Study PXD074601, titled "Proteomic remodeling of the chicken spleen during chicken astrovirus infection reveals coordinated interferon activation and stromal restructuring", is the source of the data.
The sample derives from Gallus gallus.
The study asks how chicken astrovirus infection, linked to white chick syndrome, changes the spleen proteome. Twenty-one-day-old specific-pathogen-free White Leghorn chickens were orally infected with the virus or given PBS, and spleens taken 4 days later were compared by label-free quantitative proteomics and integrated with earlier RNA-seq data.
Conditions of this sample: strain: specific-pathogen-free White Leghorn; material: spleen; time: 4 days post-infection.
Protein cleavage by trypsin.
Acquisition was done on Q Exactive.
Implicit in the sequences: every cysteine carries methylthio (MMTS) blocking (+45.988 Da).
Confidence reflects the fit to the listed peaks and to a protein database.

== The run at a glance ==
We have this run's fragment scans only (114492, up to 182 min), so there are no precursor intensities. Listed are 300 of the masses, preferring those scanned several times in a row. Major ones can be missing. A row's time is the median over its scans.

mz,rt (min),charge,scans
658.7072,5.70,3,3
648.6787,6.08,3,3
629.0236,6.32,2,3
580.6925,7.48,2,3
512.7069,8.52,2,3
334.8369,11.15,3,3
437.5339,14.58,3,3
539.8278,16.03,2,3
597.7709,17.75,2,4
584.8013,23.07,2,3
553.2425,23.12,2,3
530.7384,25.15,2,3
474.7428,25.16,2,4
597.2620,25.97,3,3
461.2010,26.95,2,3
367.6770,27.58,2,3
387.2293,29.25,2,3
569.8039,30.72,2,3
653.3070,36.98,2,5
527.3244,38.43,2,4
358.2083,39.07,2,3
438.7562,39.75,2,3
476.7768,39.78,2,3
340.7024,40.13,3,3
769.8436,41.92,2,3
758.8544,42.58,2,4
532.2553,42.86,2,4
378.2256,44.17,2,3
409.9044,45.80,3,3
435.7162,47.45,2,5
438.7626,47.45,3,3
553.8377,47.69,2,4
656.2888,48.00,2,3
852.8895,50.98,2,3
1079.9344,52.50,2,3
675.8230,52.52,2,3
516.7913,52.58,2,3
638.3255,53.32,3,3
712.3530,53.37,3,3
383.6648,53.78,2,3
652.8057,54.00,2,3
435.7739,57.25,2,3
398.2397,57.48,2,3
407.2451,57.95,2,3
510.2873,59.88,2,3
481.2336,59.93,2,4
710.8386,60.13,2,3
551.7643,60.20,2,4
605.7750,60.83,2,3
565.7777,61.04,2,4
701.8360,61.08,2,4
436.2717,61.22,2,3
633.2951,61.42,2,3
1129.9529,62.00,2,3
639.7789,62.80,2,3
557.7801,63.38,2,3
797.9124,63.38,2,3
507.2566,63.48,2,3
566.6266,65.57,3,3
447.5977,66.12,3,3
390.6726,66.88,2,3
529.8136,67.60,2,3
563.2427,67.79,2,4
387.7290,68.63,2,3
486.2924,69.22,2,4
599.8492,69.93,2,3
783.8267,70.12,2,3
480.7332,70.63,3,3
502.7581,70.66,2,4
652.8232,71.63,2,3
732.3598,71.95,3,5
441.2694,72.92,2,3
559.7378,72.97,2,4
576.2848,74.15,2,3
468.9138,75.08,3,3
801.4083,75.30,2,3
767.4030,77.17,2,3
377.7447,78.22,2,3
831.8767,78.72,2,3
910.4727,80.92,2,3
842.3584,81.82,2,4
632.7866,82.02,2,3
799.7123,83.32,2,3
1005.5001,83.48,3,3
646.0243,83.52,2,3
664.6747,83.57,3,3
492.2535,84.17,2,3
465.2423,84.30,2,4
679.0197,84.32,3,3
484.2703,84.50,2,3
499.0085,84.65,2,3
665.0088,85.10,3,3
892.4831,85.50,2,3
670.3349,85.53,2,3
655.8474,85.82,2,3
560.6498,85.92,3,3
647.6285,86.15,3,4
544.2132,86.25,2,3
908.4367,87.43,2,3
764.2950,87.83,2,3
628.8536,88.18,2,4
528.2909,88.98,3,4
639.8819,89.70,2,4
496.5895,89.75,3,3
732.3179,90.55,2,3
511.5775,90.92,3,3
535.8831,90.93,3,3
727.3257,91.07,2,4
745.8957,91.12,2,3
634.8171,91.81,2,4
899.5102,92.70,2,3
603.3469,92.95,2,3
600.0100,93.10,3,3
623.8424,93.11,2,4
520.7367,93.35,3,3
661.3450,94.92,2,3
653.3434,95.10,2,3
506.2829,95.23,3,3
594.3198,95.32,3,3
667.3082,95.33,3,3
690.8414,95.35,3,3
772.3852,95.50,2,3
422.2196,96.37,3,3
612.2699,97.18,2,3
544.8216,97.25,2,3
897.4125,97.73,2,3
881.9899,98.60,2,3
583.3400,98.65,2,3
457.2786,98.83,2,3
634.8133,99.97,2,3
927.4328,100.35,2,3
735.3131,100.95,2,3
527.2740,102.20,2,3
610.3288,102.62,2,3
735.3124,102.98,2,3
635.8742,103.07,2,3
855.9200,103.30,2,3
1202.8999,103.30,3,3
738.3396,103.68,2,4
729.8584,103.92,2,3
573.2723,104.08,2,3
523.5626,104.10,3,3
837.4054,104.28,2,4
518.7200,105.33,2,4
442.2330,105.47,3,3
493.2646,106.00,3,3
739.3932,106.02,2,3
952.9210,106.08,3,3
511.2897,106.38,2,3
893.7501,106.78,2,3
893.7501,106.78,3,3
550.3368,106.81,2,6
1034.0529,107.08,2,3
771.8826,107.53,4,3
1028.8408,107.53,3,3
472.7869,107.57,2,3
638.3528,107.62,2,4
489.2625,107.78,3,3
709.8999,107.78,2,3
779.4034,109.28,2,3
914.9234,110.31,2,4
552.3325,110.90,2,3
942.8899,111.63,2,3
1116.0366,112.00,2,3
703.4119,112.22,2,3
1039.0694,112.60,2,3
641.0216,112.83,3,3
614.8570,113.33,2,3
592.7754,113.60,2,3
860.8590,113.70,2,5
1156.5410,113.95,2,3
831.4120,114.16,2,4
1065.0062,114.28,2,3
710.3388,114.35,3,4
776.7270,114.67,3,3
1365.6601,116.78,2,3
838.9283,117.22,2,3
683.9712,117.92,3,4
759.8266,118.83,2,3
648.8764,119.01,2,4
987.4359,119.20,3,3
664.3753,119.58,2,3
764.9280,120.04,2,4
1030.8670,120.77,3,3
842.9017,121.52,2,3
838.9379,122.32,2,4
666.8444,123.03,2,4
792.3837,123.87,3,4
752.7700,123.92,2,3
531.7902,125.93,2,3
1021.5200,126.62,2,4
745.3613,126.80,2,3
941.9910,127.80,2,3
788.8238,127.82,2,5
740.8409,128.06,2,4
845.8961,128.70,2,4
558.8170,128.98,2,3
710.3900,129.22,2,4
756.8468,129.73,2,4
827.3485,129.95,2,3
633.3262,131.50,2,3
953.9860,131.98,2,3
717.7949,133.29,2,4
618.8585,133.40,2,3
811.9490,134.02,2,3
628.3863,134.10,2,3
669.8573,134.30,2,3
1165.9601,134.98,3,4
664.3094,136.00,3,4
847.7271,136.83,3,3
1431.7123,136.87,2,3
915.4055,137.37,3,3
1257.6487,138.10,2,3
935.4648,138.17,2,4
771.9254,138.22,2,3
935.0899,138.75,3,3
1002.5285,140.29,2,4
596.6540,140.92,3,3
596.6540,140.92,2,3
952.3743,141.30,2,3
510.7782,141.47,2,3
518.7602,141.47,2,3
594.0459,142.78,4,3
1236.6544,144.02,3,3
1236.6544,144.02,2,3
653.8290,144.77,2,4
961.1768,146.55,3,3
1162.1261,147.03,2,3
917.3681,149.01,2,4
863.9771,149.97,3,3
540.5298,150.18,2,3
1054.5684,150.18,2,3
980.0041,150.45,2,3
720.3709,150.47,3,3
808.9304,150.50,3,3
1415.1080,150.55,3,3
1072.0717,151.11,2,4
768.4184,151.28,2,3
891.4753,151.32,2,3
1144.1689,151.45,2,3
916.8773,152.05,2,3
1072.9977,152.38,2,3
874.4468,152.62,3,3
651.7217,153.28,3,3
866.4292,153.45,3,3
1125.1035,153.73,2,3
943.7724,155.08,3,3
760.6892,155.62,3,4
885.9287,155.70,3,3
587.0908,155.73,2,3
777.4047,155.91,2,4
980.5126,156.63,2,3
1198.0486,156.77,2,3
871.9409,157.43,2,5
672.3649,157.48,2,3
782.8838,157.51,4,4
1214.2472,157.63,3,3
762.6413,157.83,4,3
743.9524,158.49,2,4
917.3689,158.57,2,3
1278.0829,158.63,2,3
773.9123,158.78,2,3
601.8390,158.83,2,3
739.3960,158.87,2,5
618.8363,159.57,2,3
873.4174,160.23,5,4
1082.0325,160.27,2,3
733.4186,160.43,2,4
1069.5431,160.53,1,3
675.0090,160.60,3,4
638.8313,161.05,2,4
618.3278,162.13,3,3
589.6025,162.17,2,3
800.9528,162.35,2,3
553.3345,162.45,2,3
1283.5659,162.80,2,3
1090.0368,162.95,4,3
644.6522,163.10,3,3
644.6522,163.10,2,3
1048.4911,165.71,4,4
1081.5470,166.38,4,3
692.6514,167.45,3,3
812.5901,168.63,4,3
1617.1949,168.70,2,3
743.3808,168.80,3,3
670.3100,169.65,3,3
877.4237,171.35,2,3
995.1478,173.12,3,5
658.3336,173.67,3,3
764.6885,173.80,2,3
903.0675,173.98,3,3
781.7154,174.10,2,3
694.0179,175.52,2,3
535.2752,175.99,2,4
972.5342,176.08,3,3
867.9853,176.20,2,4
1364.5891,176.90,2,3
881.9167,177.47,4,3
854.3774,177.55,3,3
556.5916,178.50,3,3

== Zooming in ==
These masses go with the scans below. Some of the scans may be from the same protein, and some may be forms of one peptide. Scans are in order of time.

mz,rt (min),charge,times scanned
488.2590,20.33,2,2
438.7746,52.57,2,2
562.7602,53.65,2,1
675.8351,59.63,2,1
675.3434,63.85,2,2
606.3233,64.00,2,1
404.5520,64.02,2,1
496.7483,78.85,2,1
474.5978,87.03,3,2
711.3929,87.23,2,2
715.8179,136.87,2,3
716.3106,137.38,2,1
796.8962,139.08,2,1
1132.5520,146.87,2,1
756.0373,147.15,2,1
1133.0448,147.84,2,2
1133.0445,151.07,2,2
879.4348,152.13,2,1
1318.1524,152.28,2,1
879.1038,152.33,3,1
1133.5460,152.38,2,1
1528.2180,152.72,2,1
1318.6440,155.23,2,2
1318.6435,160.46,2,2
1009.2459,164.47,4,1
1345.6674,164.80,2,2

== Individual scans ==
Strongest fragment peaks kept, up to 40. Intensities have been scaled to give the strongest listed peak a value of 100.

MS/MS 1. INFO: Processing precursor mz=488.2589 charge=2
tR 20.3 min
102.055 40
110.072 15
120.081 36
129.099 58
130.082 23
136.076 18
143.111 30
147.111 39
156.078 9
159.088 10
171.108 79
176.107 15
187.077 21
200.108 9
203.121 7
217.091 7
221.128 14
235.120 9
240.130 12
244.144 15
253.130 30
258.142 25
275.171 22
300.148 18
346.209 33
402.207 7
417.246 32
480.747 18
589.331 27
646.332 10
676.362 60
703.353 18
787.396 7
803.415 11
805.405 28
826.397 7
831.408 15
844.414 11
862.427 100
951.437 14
Assignment: LGESTAAAQK
How sure: near certain
Source protein: Sidoreflexin (SFXN3, A0A8V0Z3V5)
Ions assigned:
147.111  y1
275.171  y2
346.209  y3
417.246  y4
589.331  y6
676.362  y7
805.405  y8
862.427  y9
258.142  y2-NH3
787.396  y8-H2O
844.414  y9-H2O
102.055  E immonium

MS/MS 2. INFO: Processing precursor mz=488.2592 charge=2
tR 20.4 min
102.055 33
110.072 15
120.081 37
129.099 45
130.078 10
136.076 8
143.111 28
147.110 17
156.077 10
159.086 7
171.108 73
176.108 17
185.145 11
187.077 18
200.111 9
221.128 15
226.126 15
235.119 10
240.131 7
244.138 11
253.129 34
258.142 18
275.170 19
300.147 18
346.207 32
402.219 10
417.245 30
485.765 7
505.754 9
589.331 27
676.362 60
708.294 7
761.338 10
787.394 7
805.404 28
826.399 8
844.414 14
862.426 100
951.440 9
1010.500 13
The same precursor as scan 1 and at about the same time. Shared peaks include that scan's y1, y2, y3, y4, y6, y7, y8 and y9.
Assignment: LGESTAAAQK
How sure: near certain
Source protein: Sidoreflexin (SFXN3, A0A8V0Z3V5)
Ions assigned:
147.110  y1
275.170  y2
346.207  y3
417.245  y4
589.331  y6
676.362  y7
805.404  y8
862.426  y9
258.142  y2-NH3
787.394  y8-H2O
844.414  y9-H2O
102.055  E immonium

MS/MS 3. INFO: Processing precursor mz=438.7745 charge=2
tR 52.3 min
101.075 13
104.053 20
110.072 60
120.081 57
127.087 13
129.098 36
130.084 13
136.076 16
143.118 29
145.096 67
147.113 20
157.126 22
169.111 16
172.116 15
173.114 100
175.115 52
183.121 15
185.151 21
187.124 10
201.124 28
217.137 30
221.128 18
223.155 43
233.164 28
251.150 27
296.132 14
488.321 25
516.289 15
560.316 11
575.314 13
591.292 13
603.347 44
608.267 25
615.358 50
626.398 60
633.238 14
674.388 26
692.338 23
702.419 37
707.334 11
Assignment: HLPAIIGR
How sure: very likely
Source protein: Sidoreflexin (SFXN3, A0A8V0Z3V5)
Ions assigned:
626.398  y6
251.150  b2
702.419  b7
223.155  a2
110.072  H immonium

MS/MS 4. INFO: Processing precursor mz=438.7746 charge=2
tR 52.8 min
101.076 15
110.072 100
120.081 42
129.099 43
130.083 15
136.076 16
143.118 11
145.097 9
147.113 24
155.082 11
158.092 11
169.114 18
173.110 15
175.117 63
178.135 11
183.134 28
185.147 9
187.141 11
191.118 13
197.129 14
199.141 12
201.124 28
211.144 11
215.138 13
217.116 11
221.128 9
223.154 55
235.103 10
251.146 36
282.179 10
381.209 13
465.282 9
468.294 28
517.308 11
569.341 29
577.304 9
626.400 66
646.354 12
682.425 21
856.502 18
Assignment: HLPAIIGR
How sure: likely
Source protein: Sidoreflexin (SFXN3, A0A8V0Z3V5), if the peptide is right
Ions assigned:
175.117  y1
626.400  y6
251.146  b2
158.092  y1-NH3
223.154  a2
282.179  LPA internal
110.072  H immonium

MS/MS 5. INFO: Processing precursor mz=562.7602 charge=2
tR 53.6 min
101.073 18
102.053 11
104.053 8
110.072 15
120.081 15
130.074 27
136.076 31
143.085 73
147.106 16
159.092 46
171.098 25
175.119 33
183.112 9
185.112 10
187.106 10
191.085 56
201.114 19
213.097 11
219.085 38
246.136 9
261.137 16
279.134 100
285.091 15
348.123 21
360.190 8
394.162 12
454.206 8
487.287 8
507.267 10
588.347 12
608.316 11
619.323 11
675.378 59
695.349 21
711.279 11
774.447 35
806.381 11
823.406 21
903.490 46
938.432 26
Assignment: WDQSTFQGR
How sure: near certain
Source protein: Sidoreflexin (SFXN3, A0A8V0Z3V5)
Ions assigned:
175.119  y1
507.267  y4
608.316  y5
695.349  y6
823.406  y7
938.432  y8
806.381  y7-NH3
120.081  F immonium
159.092  W immonium

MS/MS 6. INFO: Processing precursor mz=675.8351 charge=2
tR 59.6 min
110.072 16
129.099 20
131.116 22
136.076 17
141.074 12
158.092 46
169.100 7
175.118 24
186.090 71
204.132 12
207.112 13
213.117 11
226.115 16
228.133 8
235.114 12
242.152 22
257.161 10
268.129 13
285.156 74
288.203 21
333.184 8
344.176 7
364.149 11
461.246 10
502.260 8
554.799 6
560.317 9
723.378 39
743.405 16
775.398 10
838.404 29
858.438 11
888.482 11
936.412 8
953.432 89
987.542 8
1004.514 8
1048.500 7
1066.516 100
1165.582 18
Assignment: NAVLN[Deamidated]DYVQTGR
How sure: near certain
Source protein: Chymotrypsin like elastase 3B (CELA3B, A0A8V0Z351)
Ions assigned:
175.118  y1
333.184  y3
461.246  y4
560.317  y5
723.378  y6
838.404  y7
953.432  y8
1066.516  y9
1165.582  y10
186.090  b2
285.156  b3
936.412  y8-NH3
1048.500  y9-H2O
268.129  b3-NH3
158.092  a2
257.161  a3
228.133  VQ internal
136.076  Y immonium

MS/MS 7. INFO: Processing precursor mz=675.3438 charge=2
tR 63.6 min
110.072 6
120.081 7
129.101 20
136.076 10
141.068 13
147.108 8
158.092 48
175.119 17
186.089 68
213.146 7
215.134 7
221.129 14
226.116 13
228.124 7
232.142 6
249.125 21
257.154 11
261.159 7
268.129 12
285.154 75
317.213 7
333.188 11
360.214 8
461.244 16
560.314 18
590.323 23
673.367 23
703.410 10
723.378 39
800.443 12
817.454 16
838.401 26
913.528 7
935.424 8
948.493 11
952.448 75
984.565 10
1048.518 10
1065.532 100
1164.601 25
Relative to scan 6, this peptide measures about 0.98 Da lighter. The peaks in common include that scan's b2, b3, y1, y3, y4, y5, y6 and y7. Moved by the same mass: that scan's y8 to 952.448, y9 to 1065.532, y10 to 1164.601.
Assignment: NAVLNDYVQTGR
How sure: near certain
Source protein: Chymotrypsin like elastase 3B (CELA3B, A0A8V0Z351)
Ions assigned:
175.119  y1
232.142  y2
333.188  y3
461.244  y4
560.314  y5
723.378  y6
838.401  y7
952.448  y8
1065.532  y9
1164.601  y10
186.089  b2
285.154  b3
935.424  y8-NH3
1048.518  y9-NH3
268.129  b3-NH3
158.092  a2
136.076  Y immonium
Further peaks fit a co-eluting peptide: TGSGTMNLGGSLTR (2+), giving y6 590.323, y7 703.410, y8 817.454, y9 948.493

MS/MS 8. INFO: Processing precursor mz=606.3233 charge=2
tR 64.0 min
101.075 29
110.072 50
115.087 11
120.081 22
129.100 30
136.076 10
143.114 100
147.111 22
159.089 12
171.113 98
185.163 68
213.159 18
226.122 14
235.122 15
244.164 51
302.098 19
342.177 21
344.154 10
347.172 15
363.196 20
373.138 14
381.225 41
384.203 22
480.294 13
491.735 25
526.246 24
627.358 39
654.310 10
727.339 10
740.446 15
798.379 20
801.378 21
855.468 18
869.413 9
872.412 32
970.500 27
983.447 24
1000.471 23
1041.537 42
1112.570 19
Assignment: VAADDIFVHPK
How sure: near certain
Source protein: Chymotrypsin like elastase 3B (CELA3B, A0A8V0Z351)
Ions assigned:
147.111  y1
244.164  y2
381.225  y3
480.294  y4
627.358  y5
740.446  y6
855.468  y7
970.500  y8
1041.537  y9
1112.570  y10
171.113  b2
302.098  ADD internal
373.138  AADD internal
384.203  FVH internal
110.072  H immonium
120.081  F immonium

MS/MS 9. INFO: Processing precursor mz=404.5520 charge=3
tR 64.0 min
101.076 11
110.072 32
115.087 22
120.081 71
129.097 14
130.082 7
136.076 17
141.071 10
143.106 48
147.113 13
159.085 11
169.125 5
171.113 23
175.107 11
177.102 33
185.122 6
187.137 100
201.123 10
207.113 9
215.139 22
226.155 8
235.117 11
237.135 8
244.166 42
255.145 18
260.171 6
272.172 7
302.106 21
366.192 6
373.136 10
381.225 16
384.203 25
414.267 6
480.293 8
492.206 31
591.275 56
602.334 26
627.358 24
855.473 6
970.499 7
The same neutral mass as scan 8, at another charge and at about the same time. The peaks in common include scan 8's b2, y1, y2, y3, y4, y5, y7 and y8.
Assignment: VAADDIFVHPK
How sure: near certain
Source protein: Chymotrypsin like elastase 3B (CELA3B, A0A8V0Z351)
Ions assigned:
147.113  y1
244.166  y2
381.225  y3
480.293  y4
627.358  y5
855.473  y7
970.499  y8
171.113  b2
226.155  y2-H2O
373.136  AADD internal
384.203  FVH internal
110.072  H immonium
120.081  F immonium

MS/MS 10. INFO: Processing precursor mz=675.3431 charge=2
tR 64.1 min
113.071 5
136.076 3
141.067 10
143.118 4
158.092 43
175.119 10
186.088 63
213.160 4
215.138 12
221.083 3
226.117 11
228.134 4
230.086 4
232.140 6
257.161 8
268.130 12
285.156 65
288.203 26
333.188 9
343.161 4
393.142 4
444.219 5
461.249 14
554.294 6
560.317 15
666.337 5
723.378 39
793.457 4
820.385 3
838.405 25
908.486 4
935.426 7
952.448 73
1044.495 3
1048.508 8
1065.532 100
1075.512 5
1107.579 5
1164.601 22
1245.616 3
Same precursor as scan 7. Recurring here: scan 7's y3, y4, y5, y6, y7, y8, y9 and y10.
Assignment: NAVLNDYVQTGR
How sure: near certain
Source protein: Chymotrypsin like elastase 3B (CELA3B, A0A8V0Z351)
Ions assigned:
175.119  y1
232.140  y2
333.188  y3
461.249  y4
560.317  y5
723.378  y6
838.405  y7
952.448  y8
1065.532  y9
1164.601  y10
186.088  b2
285.156  b3
444.219  y4-NH3
935.426  y8-NH3
1048.508  y9-NH3
268.130  b3-NH3
158.092  a2
257.161  a3
666.337  p-H2O++
213.160  VL internal
228.134  LN internal
343.161  LND internal
393.142  NDY internal
136.076  Y immonium

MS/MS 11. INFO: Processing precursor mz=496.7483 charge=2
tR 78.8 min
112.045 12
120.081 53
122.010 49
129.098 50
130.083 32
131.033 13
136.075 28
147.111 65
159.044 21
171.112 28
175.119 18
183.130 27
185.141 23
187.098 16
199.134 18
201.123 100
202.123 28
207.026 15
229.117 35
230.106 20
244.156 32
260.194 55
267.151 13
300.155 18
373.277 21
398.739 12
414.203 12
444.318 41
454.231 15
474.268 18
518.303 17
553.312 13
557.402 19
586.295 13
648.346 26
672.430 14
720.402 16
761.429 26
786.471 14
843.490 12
Assignment: CGNDIALLK
How sure: near certain
Source protein: Chymotrypsin like elastase 3B (CELA3B, A0A8V0Z351)
Ions assigned:
147.111  y1
260.194  y2
373.277  y3
444.318  y4
557.402  y5
672.430  y6
786.471  y7
843.490  y8
207.026  b2
122.010  a1
300.155  DIA internal

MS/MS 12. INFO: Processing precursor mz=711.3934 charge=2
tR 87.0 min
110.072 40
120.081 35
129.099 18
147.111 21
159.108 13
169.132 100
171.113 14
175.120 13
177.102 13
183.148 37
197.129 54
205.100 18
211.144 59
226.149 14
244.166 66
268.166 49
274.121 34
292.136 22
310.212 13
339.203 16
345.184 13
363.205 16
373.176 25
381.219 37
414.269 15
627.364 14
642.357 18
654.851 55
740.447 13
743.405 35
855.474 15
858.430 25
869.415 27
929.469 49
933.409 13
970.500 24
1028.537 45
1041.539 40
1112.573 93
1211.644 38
Compared with scan 9, the neutral mass is about 210.14 Da heavier. Recurring here: scan 9's y1, y2, y3, y5, y7 and y8.
Assignment: IPVAADDIFVHPK
How sure: near certain
Source protein: Chymotrypsin like elastase 3B (CELA3B, A0A8V0Z351)
Ions assigned:
147.111  y1
244.166  y2
381.219  y3
627.364  y5
740.447  y6
855.474  y7
970.500  y8
1041.539  y9
1112.573  y10
1211.644  y11
654.851  y12++
211.144  b2
310.212  b3
183.148  a2
169.132  PV-CO internal
171.113  VA internal
197.129  PV internal
268.166  PVA internal
339.203  PVAA internal
110.072  H immonium
120.081  F immonium
Further peaks fit a co-eluting peptide: GFSVVADTPELQR (2+), giving y1 175.120, y5 642.357, y6 743.405, y7 858.430, y8 929.469, y9 1028.537

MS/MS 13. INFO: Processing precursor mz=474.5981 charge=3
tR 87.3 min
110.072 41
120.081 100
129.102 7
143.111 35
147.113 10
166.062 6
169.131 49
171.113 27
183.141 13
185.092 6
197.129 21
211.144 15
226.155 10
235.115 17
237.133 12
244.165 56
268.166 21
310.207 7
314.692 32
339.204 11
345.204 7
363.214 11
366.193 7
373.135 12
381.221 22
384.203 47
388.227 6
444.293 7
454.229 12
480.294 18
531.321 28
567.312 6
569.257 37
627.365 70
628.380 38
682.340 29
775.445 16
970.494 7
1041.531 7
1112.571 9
Same neutral mass as scan 12, at another charge and at about the same time. Shared peaks include that scan's b3, y1, y2, y3, y5, y8, y9 and y10.
Assignment: IPVAADDIFVHPK
How sure: near certain
Source protein: Chymotrypsin like elastase 3B (CELA3B, A0A8V0Z351)
Ions assigned:
147.113  y1
244.165  y2
381.221  y3
480.294  y4
627.365  y5
970.494  y8
1041.531  y9
1112.571  y10
211.144  b2
310.207  b3
567.312  b6
682.340  b7
129.102  y1-H2O
226.155  y2-H2O
363.214  y3-H2O
169.131  PV-CO internal
171.113  VA internal
197.129  PV internal
237.133  VH internal
268.166  PVA internal
339.204  PVAA internal
373.135  AADD internal
384.203  FVH internal
454.229  PVAAD internal
569.257  PVAADD internal
110.072  H immonium
120.081  F immonium

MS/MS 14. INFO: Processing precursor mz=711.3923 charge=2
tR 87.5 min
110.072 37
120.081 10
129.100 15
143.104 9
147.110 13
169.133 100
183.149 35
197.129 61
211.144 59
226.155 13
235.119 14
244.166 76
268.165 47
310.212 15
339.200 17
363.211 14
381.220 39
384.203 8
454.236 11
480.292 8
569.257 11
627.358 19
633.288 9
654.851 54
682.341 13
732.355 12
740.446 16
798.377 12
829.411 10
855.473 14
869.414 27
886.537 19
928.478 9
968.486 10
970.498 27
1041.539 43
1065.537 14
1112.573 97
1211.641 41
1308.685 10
The same precursor as scan 12. Shared peaks include that scan's y5, y6, y7, y8, y9, y10, y11 and y12++.
Assignment: IPVAADDIFVHPK
How sure: near certain
Source protein: Chymotrypsin like elastase 3B (CELA3B, A0A8V0Z351)
Ions assigned:
244.166  y2
381.220  y3
480.292  y4
627.358  y5
740.446  y6
855.473  y7
970.498  y8
1041.539  y9
1112.573  y10
1211.641  y11
1308.685  y12
654.851  y12++
211.144  b2
310.212  b3
682.341  b7
226.155  y2-H2O
363.211  y3-H2O
183.149  a2
169.133  PV-CO internal
197.129  PV internal
235.119  HP internal
268.165  PVA internal
339.200  PVAA internal
384.203  FVH internal
569.257  PVAADD internal
110.072  H immonium
120.081  F immonium

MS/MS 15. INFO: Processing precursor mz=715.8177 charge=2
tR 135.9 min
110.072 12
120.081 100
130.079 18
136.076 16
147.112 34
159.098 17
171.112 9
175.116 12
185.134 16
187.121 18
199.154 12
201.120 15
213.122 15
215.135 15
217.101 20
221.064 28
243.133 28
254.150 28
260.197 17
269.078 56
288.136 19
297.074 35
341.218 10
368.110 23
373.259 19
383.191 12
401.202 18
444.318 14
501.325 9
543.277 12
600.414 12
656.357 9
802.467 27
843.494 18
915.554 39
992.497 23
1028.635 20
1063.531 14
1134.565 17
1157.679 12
Relative to scan 11, the neutral mass is about 438.14 Da heavier. Recurring here: that scan's y1, y2, y4 and y8.
Assignment: FCAACGNDIALLK
How sure: near certain
Source protein: Chymotrypsin like elastase 3B (CELA3B, A0A8V0Z351)
Ions assigned:
147.112  y1
260.197  y2
444.318  y4
843.494  y8
992.497  y9
1063.531  y10
1134.565  y11
297.074  b2
368.110  b3
269.078  a2
120.081  F immonium
Further peaks fit a co-eluting peptide: GTIEILSDVQLIK (2+), giving b4 401.202, y7 802.467, y8 915.554, y9 1028.635, y10 1157.679

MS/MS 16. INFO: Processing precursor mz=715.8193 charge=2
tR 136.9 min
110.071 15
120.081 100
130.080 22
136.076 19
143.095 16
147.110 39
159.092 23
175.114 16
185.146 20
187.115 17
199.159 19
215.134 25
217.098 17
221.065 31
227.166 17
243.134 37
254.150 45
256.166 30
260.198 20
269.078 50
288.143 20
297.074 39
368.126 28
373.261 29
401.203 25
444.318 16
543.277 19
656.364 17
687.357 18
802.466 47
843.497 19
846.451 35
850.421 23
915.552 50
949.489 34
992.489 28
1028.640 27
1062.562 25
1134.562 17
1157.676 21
Same precursor as scan 15. Shared peaks include that scan's b2, y1, y2, y4, y8, y9 and y11.
Assignment: FCAACGNDIALLK
How sure: near certain
Source protein: Chymotrypsin like elastase 3B (CELA3B, A0A8V0Z351)
Ions assigned:
147.110  y1
260.198  y2
444.318  y4
843.497  y8
992.489  y9
1134.562  y11
297.074  b2
269.078  a2
120.081  F immonium

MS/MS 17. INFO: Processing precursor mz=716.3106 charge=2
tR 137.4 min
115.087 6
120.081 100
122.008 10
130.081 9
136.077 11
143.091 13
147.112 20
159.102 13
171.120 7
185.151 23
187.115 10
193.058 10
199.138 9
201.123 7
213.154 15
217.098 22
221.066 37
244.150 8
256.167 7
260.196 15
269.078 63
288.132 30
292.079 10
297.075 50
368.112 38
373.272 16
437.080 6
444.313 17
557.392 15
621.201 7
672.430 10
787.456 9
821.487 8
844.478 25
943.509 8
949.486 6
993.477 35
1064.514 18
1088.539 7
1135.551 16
Relative to scan 16, this peptide measures about 0.98 Da heavier. Shared peaks include scan 16's b2, y1, y2 and y4. Shifted by that mass: scan 16's y8 to 844.478, y9 to 993.477, y11 to 1135.551.
Assignment: FCAACGN[Deamidated]DIALLK
How sure: near certain
Source protein: Chymotrypsin like elastase 3B (CELA3B, A0A8V0Z351)
Ions assigned:
147.112  y1
260.196  y2
444.313  y4
672.430  y6
787.456  y7
844.478  y8
993.477  y9
1064.514  y10
1135.551  y11
297.075  b2
368.112  b3
269.078  a2
292.079  CAA internal
437.080  CGN[Deamidated]D internal
120.081  F immonium

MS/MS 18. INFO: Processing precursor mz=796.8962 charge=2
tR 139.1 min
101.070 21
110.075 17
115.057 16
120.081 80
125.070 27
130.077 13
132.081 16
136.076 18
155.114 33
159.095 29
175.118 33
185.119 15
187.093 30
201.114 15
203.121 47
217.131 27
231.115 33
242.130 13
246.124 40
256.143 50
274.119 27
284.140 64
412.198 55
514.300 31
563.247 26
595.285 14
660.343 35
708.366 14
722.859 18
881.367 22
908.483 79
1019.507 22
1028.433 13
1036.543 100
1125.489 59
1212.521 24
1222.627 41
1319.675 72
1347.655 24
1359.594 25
Assignment: SWPWQISLQYER
How sure: near certain
Source protein: Chymotrypsin like elastase 3B (CELA3B, A0A8V0Z351)
Ions assigned:
175.118  y1
595.285  y4
708.366  y5
908.483  y7
1036.543  y8
1222.627  y9
1319.675  y10
660.343  y10++
274.119  b2
1019.507  y8-NH3
246.124  a2
412.198  PWQ internal
101.070  Q immonium
136.076  Y immonium

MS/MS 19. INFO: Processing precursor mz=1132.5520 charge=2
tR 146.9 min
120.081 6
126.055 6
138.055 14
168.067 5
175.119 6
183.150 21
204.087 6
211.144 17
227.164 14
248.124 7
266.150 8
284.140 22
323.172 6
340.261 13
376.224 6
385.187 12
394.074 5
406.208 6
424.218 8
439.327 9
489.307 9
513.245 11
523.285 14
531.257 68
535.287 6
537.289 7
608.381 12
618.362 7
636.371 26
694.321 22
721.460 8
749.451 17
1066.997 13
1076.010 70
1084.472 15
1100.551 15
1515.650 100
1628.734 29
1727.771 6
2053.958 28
Assignment: LPPAGTVLPNGYPCYLSGWGR
How sure: very likely
Source protein: Chymotrypsin like elastase 3B (CELA3B, A0A8V0Z351)
Ions assigned:
175.119  y1
1084.472  y9
1515.650  y13
1628.734  y14
2053.958  y19
1076.010  y20++
211.144  b2
636.371  b7
749.451  b8
1066.997  y20-H2O++
618.362  b7-H2O
183.150  a2
721.460  a8
266.150  PPA internal
323.172  PPAG internal
424.218  PPAGT internal
523.285  PPAGTV internal

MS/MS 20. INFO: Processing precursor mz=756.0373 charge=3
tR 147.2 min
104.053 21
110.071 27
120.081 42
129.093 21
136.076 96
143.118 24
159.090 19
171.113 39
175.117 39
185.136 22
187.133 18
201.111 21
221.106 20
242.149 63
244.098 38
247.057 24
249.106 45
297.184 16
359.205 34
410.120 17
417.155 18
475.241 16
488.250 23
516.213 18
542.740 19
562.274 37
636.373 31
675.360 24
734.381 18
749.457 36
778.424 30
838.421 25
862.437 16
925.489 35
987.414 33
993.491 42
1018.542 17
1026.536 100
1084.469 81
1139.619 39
Assignment: LPPAGTVLPN[Deamidated]GYPCYLSGWGR with an M+1 precursor
How sure: toss-up
Close rivals: LPPAGTVLPNGYPCYLSGWGR with an M+2 precursor (long shot)
Source protein: Chymotrypsin like elastase 3B (CELA3B, A0A8V0Z351)
Ions assigned for the leading candidate:
175.117  y1
475.241  y4
562.274  y5
675.360  y6
838.421  y7
987.414  y8
1084.469  y9
542.740  y9++
636.373  b7
749.457  b8
410.120  YPC internal
136.076  Y immonium
159.090  W immonium

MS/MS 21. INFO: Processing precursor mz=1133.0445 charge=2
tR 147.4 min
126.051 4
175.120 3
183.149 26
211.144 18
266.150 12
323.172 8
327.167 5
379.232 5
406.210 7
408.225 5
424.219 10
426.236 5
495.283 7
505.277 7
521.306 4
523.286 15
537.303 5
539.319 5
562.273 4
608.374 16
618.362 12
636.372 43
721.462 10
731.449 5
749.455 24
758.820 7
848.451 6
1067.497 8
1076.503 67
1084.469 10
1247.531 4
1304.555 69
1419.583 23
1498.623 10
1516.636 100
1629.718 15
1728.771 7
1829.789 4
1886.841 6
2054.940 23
Relative to scan 19, the neutral mass is about 0.99 Da heavier. Recurring here: that scan's b2, b7, b8, y1 and y9. Shifted by that mass, divided by the ion's charge: that scan's y13 to 1516.636, y14 to 1629.718, y19 to 2054.940, y20++ to 1076.503.
Assignment: LPPAGTVLPN[Deamidated]GYPCYLSGWGR
How sure: near certain
Source protein: Chymotrypsin like elastase 3B (CELA3B, A0A8V0Z351)
Ions assigned:
175.120  y1
562.273  y5
1084.469  y9
1247.531  y10
1304.555  y11
1419.583  y12
1516.636  y13
758.820  y13++
1629.718  y14
1728.771  y15
1886.841  y17
2054.940  y19
1076.503  y20++
211.144  b2
379.232  b4
537.303  b6
636.372  b7
749.455  b8
1498.623  y13-H2O
1067.497  y20-H2O++
618.362  b7-H2O
731.449  b8-H2O
183.149  a2
608.374  a7
721.462  a8
266.150  PPA internal
323.172  PPAG internal
327.167  PAGT internal
424.219  PPAGT internal
426.236  PAGTV internal
523.286  PPAGTV internal
539.319  PAGTVL internal

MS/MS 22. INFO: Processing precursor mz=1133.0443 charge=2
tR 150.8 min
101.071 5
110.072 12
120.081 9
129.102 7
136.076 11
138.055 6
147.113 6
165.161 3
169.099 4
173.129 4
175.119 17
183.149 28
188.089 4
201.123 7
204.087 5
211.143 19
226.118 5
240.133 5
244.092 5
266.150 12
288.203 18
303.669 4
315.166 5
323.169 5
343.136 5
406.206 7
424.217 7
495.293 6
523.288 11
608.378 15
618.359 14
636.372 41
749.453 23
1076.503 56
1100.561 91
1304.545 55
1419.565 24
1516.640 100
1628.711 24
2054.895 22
The same precursor as scan 21, but 3 min later. Recurring here: scan 21's b2, b7, b8, y1, y11, y12, y13 and y20++.
Assignment: LPPAGTVLPN[Deamidated]GYPCYLSGWGR
How sure: very likely
Source protein: Chymotrypsin like elastase 3B (CELA3B, A0A8V0Z351)
Ions assigned:
175.119  y1
1304.545  y11
1419.565  y12
1516.640  y13
1076.503  y20++
211.143  b2
636.372  b7
749.453  b8
618.359  b7-H2O
183.149  a2
608.378  a7
169.099  PA internal
173.129  TV-CO internal
201.123  TV internal
226.118  PAG internal
266.150  PPA internal
323.169  PPAG internal
424.217  PPAGT internal
523.288  PPAGTV internal
136.076  Y immonium

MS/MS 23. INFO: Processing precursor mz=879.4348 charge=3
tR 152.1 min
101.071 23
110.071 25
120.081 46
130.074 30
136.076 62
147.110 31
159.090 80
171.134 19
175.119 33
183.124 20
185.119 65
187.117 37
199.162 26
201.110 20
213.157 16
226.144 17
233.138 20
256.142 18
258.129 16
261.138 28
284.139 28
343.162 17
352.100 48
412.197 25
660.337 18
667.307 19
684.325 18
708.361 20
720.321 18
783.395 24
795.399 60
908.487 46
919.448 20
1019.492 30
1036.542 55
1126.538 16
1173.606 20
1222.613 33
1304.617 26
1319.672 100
Assignment: VVNGQDAVPYSWPWQISLQYER with an M+1 precursor
How sure: very likely
Source protein: Chymotrypsin like elastase 3B (CELA3B, A0A8V0Z351)
Ions assigned:
175.119  y1
708.361  y5
795.399  y6
908.487  y7
1036.542  y8
1222.613  y9
1319.672  y10
660.337  y10++
684.325  b7
783.395  b8
667.307  b7-NH3
256.142  WP-CO internal
284.139  WP internal
412.197  PWQ internal
101.071  Q immonium
136.076  Y immonium
159.090  W immonium

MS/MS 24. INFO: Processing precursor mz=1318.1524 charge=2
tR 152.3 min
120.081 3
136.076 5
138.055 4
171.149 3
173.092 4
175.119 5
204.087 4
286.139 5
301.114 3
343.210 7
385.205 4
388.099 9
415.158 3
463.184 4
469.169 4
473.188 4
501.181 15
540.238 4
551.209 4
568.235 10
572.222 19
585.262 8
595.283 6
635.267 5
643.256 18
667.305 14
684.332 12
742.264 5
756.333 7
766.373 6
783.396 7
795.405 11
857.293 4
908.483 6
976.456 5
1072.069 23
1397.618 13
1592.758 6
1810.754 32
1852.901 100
Compared with scan 18, the neutral mass is about 1042.51 Da heavier. Shared peaks include that scan's y1, y4 and y7.
Assignment: VVNGQDAVPYSWPWQISLQYER
How sure: very likely
Source protein: Chymotrypsin like elastase 3B (CELA3B, A0A8V0Z351)
Ions assigned:
175.119  y1
595.283  y4
795.405  y6
908.483  y7
1852.901  y14
684.332  b7
783.396  b8
667.305  b7-NH3
766.373  b8-NH3
171.149  a2
286.139  DAV internal
301.114  GQD internal
415.158  NGQD internal
136.076  Y immonium

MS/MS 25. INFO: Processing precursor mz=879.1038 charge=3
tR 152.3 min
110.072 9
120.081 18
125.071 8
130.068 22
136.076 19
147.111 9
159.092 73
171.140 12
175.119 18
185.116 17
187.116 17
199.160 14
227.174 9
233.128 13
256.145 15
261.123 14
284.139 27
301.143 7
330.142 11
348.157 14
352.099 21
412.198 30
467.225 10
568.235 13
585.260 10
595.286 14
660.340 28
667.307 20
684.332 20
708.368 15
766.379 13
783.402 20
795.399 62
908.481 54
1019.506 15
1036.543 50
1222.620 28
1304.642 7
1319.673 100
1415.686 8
The same neutral mass as scan 24, in a different charge state and at about the same time. The peaks in common include that scan's b7, b8, y1, y4, y6 and y7.
Assignment: VVNGQDAVPYSWPWQISLQYER
How sure: near certain
Source protein: Chymotrypsin like elastase 3B (CELA3B, A0A8V0Z351)
Ions assigned:
175.119  y1
467.225  y3
595.286  y4
708.368  y5
795.399  y6
908.481  y7
1036.543  y8
1222.620  y9
1319.673  y10
660.340  y10++
684.332  b7
783.402  b8
667.307  b7-NH3
766.379  b8-NH3
233.128  PY-CO internal
256.145  WP-CO internal
261.123  PY internal
284.139  WP internal
348.157  PYS internal
412.198  PWQ internal
136.076  Y immonium
159.092  W immonium

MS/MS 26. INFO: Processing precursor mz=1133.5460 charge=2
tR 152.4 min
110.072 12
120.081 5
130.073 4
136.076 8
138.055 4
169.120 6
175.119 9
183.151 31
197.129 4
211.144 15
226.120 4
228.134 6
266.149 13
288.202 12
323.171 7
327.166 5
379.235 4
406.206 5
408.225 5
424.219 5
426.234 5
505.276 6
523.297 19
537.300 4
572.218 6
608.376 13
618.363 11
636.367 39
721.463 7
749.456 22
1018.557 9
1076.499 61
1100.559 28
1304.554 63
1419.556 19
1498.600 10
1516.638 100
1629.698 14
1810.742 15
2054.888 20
Assignment: LPPAGTVLPN[Deamidated]GYPCYLSGWGR with an M+1 precursor
How sure: likely
Source protein: Chymotrypsin like elastase 3B (CELA3B, A0A8V0Z351), if the peptide is right
Ions assigned:
175.119  y1
1304.554  y11
1419.556  y12
1516.638  y13
1629.698  y14
1076.499  y20++
211.144  b2
379.235  b4
537.300  b6
636.367  b7
749.456  b8
1018.557  b11
1498.600  y13-H2O
618.363  b7-H2O
183.151  a2
608.376  a7
721.463  a8
226.120  PAG internal
266.149  PPA internal
323.171  PPAG internal
327.166  PAGT internal
424.219  PPAGT internal
426.234  PAGTV internal
136.076  Y immonium

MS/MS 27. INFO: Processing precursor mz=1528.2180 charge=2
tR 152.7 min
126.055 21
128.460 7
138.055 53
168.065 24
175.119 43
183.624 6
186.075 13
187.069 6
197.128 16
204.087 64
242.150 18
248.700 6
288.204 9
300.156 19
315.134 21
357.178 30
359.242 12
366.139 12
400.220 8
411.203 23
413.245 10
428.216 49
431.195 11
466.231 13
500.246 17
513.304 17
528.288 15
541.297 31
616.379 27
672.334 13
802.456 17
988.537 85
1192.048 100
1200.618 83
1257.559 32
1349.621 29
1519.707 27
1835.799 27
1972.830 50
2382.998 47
Assignment: LQDALMPVVDHEQCTQPDWWGSLAIR with an M+1 precursor
How sure: near certain
Source protein: Chymotrypsin like elastase 3B (CELA3B, A0A8V0Z351)
Ions assigned:
175.119  y1
288.204  y2
359.242  y3
616.379  y6
802.456  y7
988.537  y8
1200.618  y10
1835.799  y15
1192.048  y20++
1257.559  y21++
1349.621  y23++
242.150  b2
357.178  b3
428.216  b4
541.297  b5
672.334  b6
400.220  a4
513.304  a5
187.069  DA internal
197.128  PV internal
300.156  DAL internal
431.195  DALM internal

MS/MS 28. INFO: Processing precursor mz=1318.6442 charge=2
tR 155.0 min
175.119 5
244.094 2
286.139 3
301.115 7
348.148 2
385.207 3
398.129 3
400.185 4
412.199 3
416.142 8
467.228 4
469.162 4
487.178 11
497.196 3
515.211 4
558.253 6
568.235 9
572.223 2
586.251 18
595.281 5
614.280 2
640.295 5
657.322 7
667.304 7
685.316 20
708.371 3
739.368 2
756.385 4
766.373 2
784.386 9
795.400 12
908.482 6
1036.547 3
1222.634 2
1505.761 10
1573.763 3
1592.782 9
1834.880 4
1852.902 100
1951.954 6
Compared with scan 24, this peptide measures about 0.98 Da heavier. Recurring here: scan 24's y1, y4, y6, y7 and y14. Moved by the same mass: that scan's b7 to 685.316, b8 to 784.386.
Assignment: VVN[Deamidated]GQDAVPYSWPWQISLQYER
How sure: very likely
Source protein: Chymotrypsin like elastase 3B (CELA3B, A0A8V0Z351)
Ions assigned:
175.119  y1
467.228  y3
595.281  y4
708.371  y5
795.400  y6
908.482  y7
1036.547  y8
1222.634  y9
1505.761  y11
1592.782  y12
1852.902  y14
1951.954  y15
614.280  b6
685.316  b7
784.386  b8
1834.880  y14-H2O
667.304  b7-H2O
766.373  b8-H2O
657.322  a7
756.385  a8
244.094  QD internal
286.139  DAV internal
301.115  N[Deamidated]GQ internal
400.185  VN[Deamidated]GQ internal
412.199  PWQ internal
416.142  N[Deamidated]GQD internal

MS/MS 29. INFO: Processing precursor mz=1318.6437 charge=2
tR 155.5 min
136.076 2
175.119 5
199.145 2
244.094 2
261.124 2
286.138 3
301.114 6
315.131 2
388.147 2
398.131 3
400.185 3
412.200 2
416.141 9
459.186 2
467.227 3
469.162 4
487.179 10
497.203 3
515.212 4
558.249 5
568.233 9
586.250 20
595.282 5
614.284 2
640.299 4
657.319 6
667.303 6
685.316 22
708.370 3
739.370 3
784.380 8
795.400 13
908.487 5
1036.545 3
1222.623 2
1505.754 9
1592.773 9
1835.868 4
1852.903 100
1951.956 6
Same precursor as scan 28. Recurring here: that scan's y6, y7, y8, y9, y11, y12, y14 and y15.
Assignment: VVN[Deamidated]GQDAVPYSWPWQISLQYER
How sure: very likely
Source protein: Chymotrypsin like elastase 3B (CELA3B, A0A8V0Z351)
Ions assigned:
175.119  y1
467.227  y3
595.282  y4
708.370  y5
795.400  y6
908.487  y7
1036.545  y8
1222.623  y9
1505.754  y11
1592.773  y12
1852.903  y14
1951.956  y15
199.145  b2
614.284  b6
685.316  b7
784.380  b8
1835.868  y14-NH3
667.303  b7-H2O
657.319  a7
244.094  QD internal
261.124  PY internal
286.138  DAV internal
301.114  N[Deamidated]GQ internal
315.131  QDA internal
400.185  VN[Deamidated]GQ internal
412.200  PWQ internal
416.141  N[Deamidated]GQD internal
136.076  Y immonium

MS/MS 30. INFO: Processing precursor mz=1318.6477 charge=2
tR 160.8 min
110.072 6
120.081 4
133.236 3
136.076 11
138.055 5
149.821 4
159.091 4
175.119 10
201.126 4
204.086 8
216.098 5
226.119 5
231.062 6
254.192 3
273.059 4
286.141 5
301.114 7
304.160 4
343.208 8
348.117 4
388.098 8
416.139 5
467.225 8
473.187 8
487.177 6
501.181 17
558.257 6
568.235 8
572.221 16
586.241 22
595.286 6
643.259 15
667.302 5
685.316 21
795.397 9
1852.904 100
Same precursor as scan 28, but 6 min later. Recurring here: scan 28's b7, y1, y3, y4, y6 and y14.
Assignment: VVN[Deamidated]GQDAVPYSWPWQISLQYER
How sure: very likely
Source protein: Chymotrypsin like elastase 3B (CELA3B, A0A8V0Z351)
Ions assigned:
175.119  y1
304.160  y2
467.225  y3
595.286  y4
795.397  y6
1852.904  y14
685.316  b7
667.302  b7-H2O
201.126  IS internal
286.141  DAV internal
301.114  N[Deamidated]GQ internal
416.139  N[Deamidated]GQD internal
136.076  Y immonium
159.091  W immonium

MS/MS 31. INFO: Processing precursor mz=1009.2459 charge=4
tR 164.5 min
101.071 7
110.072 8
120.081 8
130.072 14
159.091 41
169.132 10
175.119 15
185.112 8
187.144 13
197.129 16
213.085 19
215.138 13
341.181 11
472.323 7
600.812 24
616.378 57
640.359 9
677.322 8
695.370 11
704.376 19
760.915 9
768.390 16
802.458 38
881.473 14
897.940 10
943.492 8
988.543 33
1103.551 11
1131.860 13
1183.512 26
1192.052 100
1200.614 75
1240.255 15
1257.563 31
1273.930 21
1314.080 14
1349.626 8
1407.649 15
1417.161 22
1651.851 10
Assignment: LTTGGPLPDKLQDALMPVVDHEQCTQPDWWGSLAIR
How sure: very likely
Source protein: Chymotrypsin like elastase 3B (CELA3B, A0A8V0Z351)
Ions assigned:
175.119  y1
472.323  y4
616.378  y6
802.458  y7
988.543  y8
1103.551  y9
1200.614  y10
600.812  y10++
1192.052  y20++
1257.563  y21++
1349.626  y23++
1240.255  y33+++
1273.930  y34+++
215.138  b2
640.359  b7
704.376  b14++
760.915  b15++
1651.851  b16
197.129  b2-H2O
695.370  b14-H2O++
187.144  a2
213.085  PD internal
341.181  PDK internal
677.322  PVVDHE internal
101.071  Q immonium
110.072  H immonium
159.091  W immonium

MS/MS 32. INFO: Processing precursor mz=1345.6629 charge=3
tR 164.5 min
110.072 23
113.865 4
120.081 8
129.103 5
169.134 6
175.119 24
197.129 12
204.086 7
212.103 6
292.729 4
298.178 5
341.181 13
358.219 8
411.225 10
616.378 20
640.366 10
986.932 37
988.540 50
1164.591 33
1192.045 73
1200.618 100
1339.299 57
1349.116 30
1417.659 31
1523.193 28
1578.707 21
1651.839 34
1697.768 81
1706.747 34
Assignment: LTTGGPLPDKLQDALMPVVDHEQCTQPDWWGSLAIR with an M+1 precursor
How sure: very likely
Source protein: Chymotrypsin like elastase 3B (CELA3B, A0A8V0Z351)
Ions assigned:
175.119  y1
616.378  y6
988.540  y8
1200.618  y10
1578.707  y13
1706.747  y14
986.932  y16++
1192.045  y20++
1697.768  y29++
640.366  b7
1651.839  b16
1164.591  b22++
1417.659  b26++
197.129  b2-H2O
298.178  b3-H2O
1339.299  p-H2O+++
212.103  GGP internal
341.181  PDK internal
110.072  H immonium

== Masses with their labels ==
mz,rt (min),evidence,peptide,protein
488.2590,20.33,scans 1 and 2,LGESTAAAQK,SFXN3
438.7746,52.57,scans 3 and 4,HLPAIIGR,SFXN3
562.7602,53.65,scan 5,WDQSTFQGR,SFXN3
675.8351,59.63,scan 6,NAVLN[Deamidated]DYVQTGR,CELA3B
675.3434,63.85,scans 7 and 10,NAVLNDYVQTGR,CELA3B
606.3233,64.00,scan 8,VAADDIFVHPK,CELA3B
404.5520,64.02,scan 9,VAADDIFVHPK,CELA3B
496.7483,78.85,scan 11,CGNDIALLK,CELA3B
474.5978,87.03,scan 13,IPVAADDIFVHPK,CELA3B
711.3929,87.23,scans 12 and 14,IPVAADDIFVHPK,CELA3B
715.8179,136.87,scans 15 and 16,FCAACGNDIALLK,CELA3B
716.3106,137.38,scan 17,FCAACGN[Deamidated]DIALLK,CELA3B
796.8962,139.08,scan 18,SWPWQISLQYER,CELA3B
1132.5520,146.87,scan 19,LPPAGTVLPNGYPCYLSGWGR,CELA3B
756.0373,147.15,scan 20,LPPAGTVLPN[Deamidated]GYPCYLSGWGR with an M+1 precursor (uncertain),CELA3B
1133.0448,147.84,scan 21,LPPAGTVLPN[Deamidated]GYPCYLSGWGR,CELA3B
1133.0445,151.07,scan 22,LPPAGTVLPN[Deamidated]GYPCYLSGWGR,CELA3B
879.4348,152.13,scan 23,VVNGQDAVPYSWPWQISLQYER with an M+1 precursor,CELA3B
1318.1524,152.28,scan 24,VVNGQDAVPYSWPWQISLQYER,CELA3B
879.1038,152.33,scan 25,VVNGQDAVPYSWPWQISLQYER,CELA3B
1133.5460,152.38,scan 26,LPPAGTVLPN[Deamidated]GYPCYLSGWGR with an M+1 precursor (uncertain),"CELA3B, if the peptide is right"
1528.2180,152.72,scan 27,LQDALMPVVDHEQCTQPDWWGSLAIR with an M+1 precursor,CELA3B
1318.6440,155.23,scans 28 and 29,VVN[Deamidated]GQDAVPYSWPWQISLQYER,CELA3B
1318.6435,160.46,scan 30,VVN[Deamidated]GQDAVPYSWPWQISLQYER,CELA3B
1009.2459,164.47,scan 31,LTTGGPLPDKLQDALMPVVDHEQCTQPDWWGSLAIR,CELA3B
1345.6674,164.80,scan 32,LTTGGPLPDKLQDALMPVVDHEQCTQPDWWGSLAIR with an M+1 precursor,CELA3B

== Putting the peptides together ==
- Scans 1, 2, 3 and 5: 3 peptides of Sidoreflexin (SFXN3, A0A8V0Z3V5). These scans cover residues 16-24, 171-178 and 215-224 of its 369 residues. Scan 4 may belong here too.
- Scans 6, 7, 8, 9, 10, 11, 12, 13, 14, 15, 16, 17, 18, 19, 20, 21, 22, 23, 24, 25, 27, 28, 29, 30, 31 and 32: 10 peptides of Chymotrypsin like elastase 3B (CELA3B, A0A8V0Z351). These scans cover residues 77-98, 148-160, 164-176 and 180-248 of its 320 residues. Scan 26 may belong here too.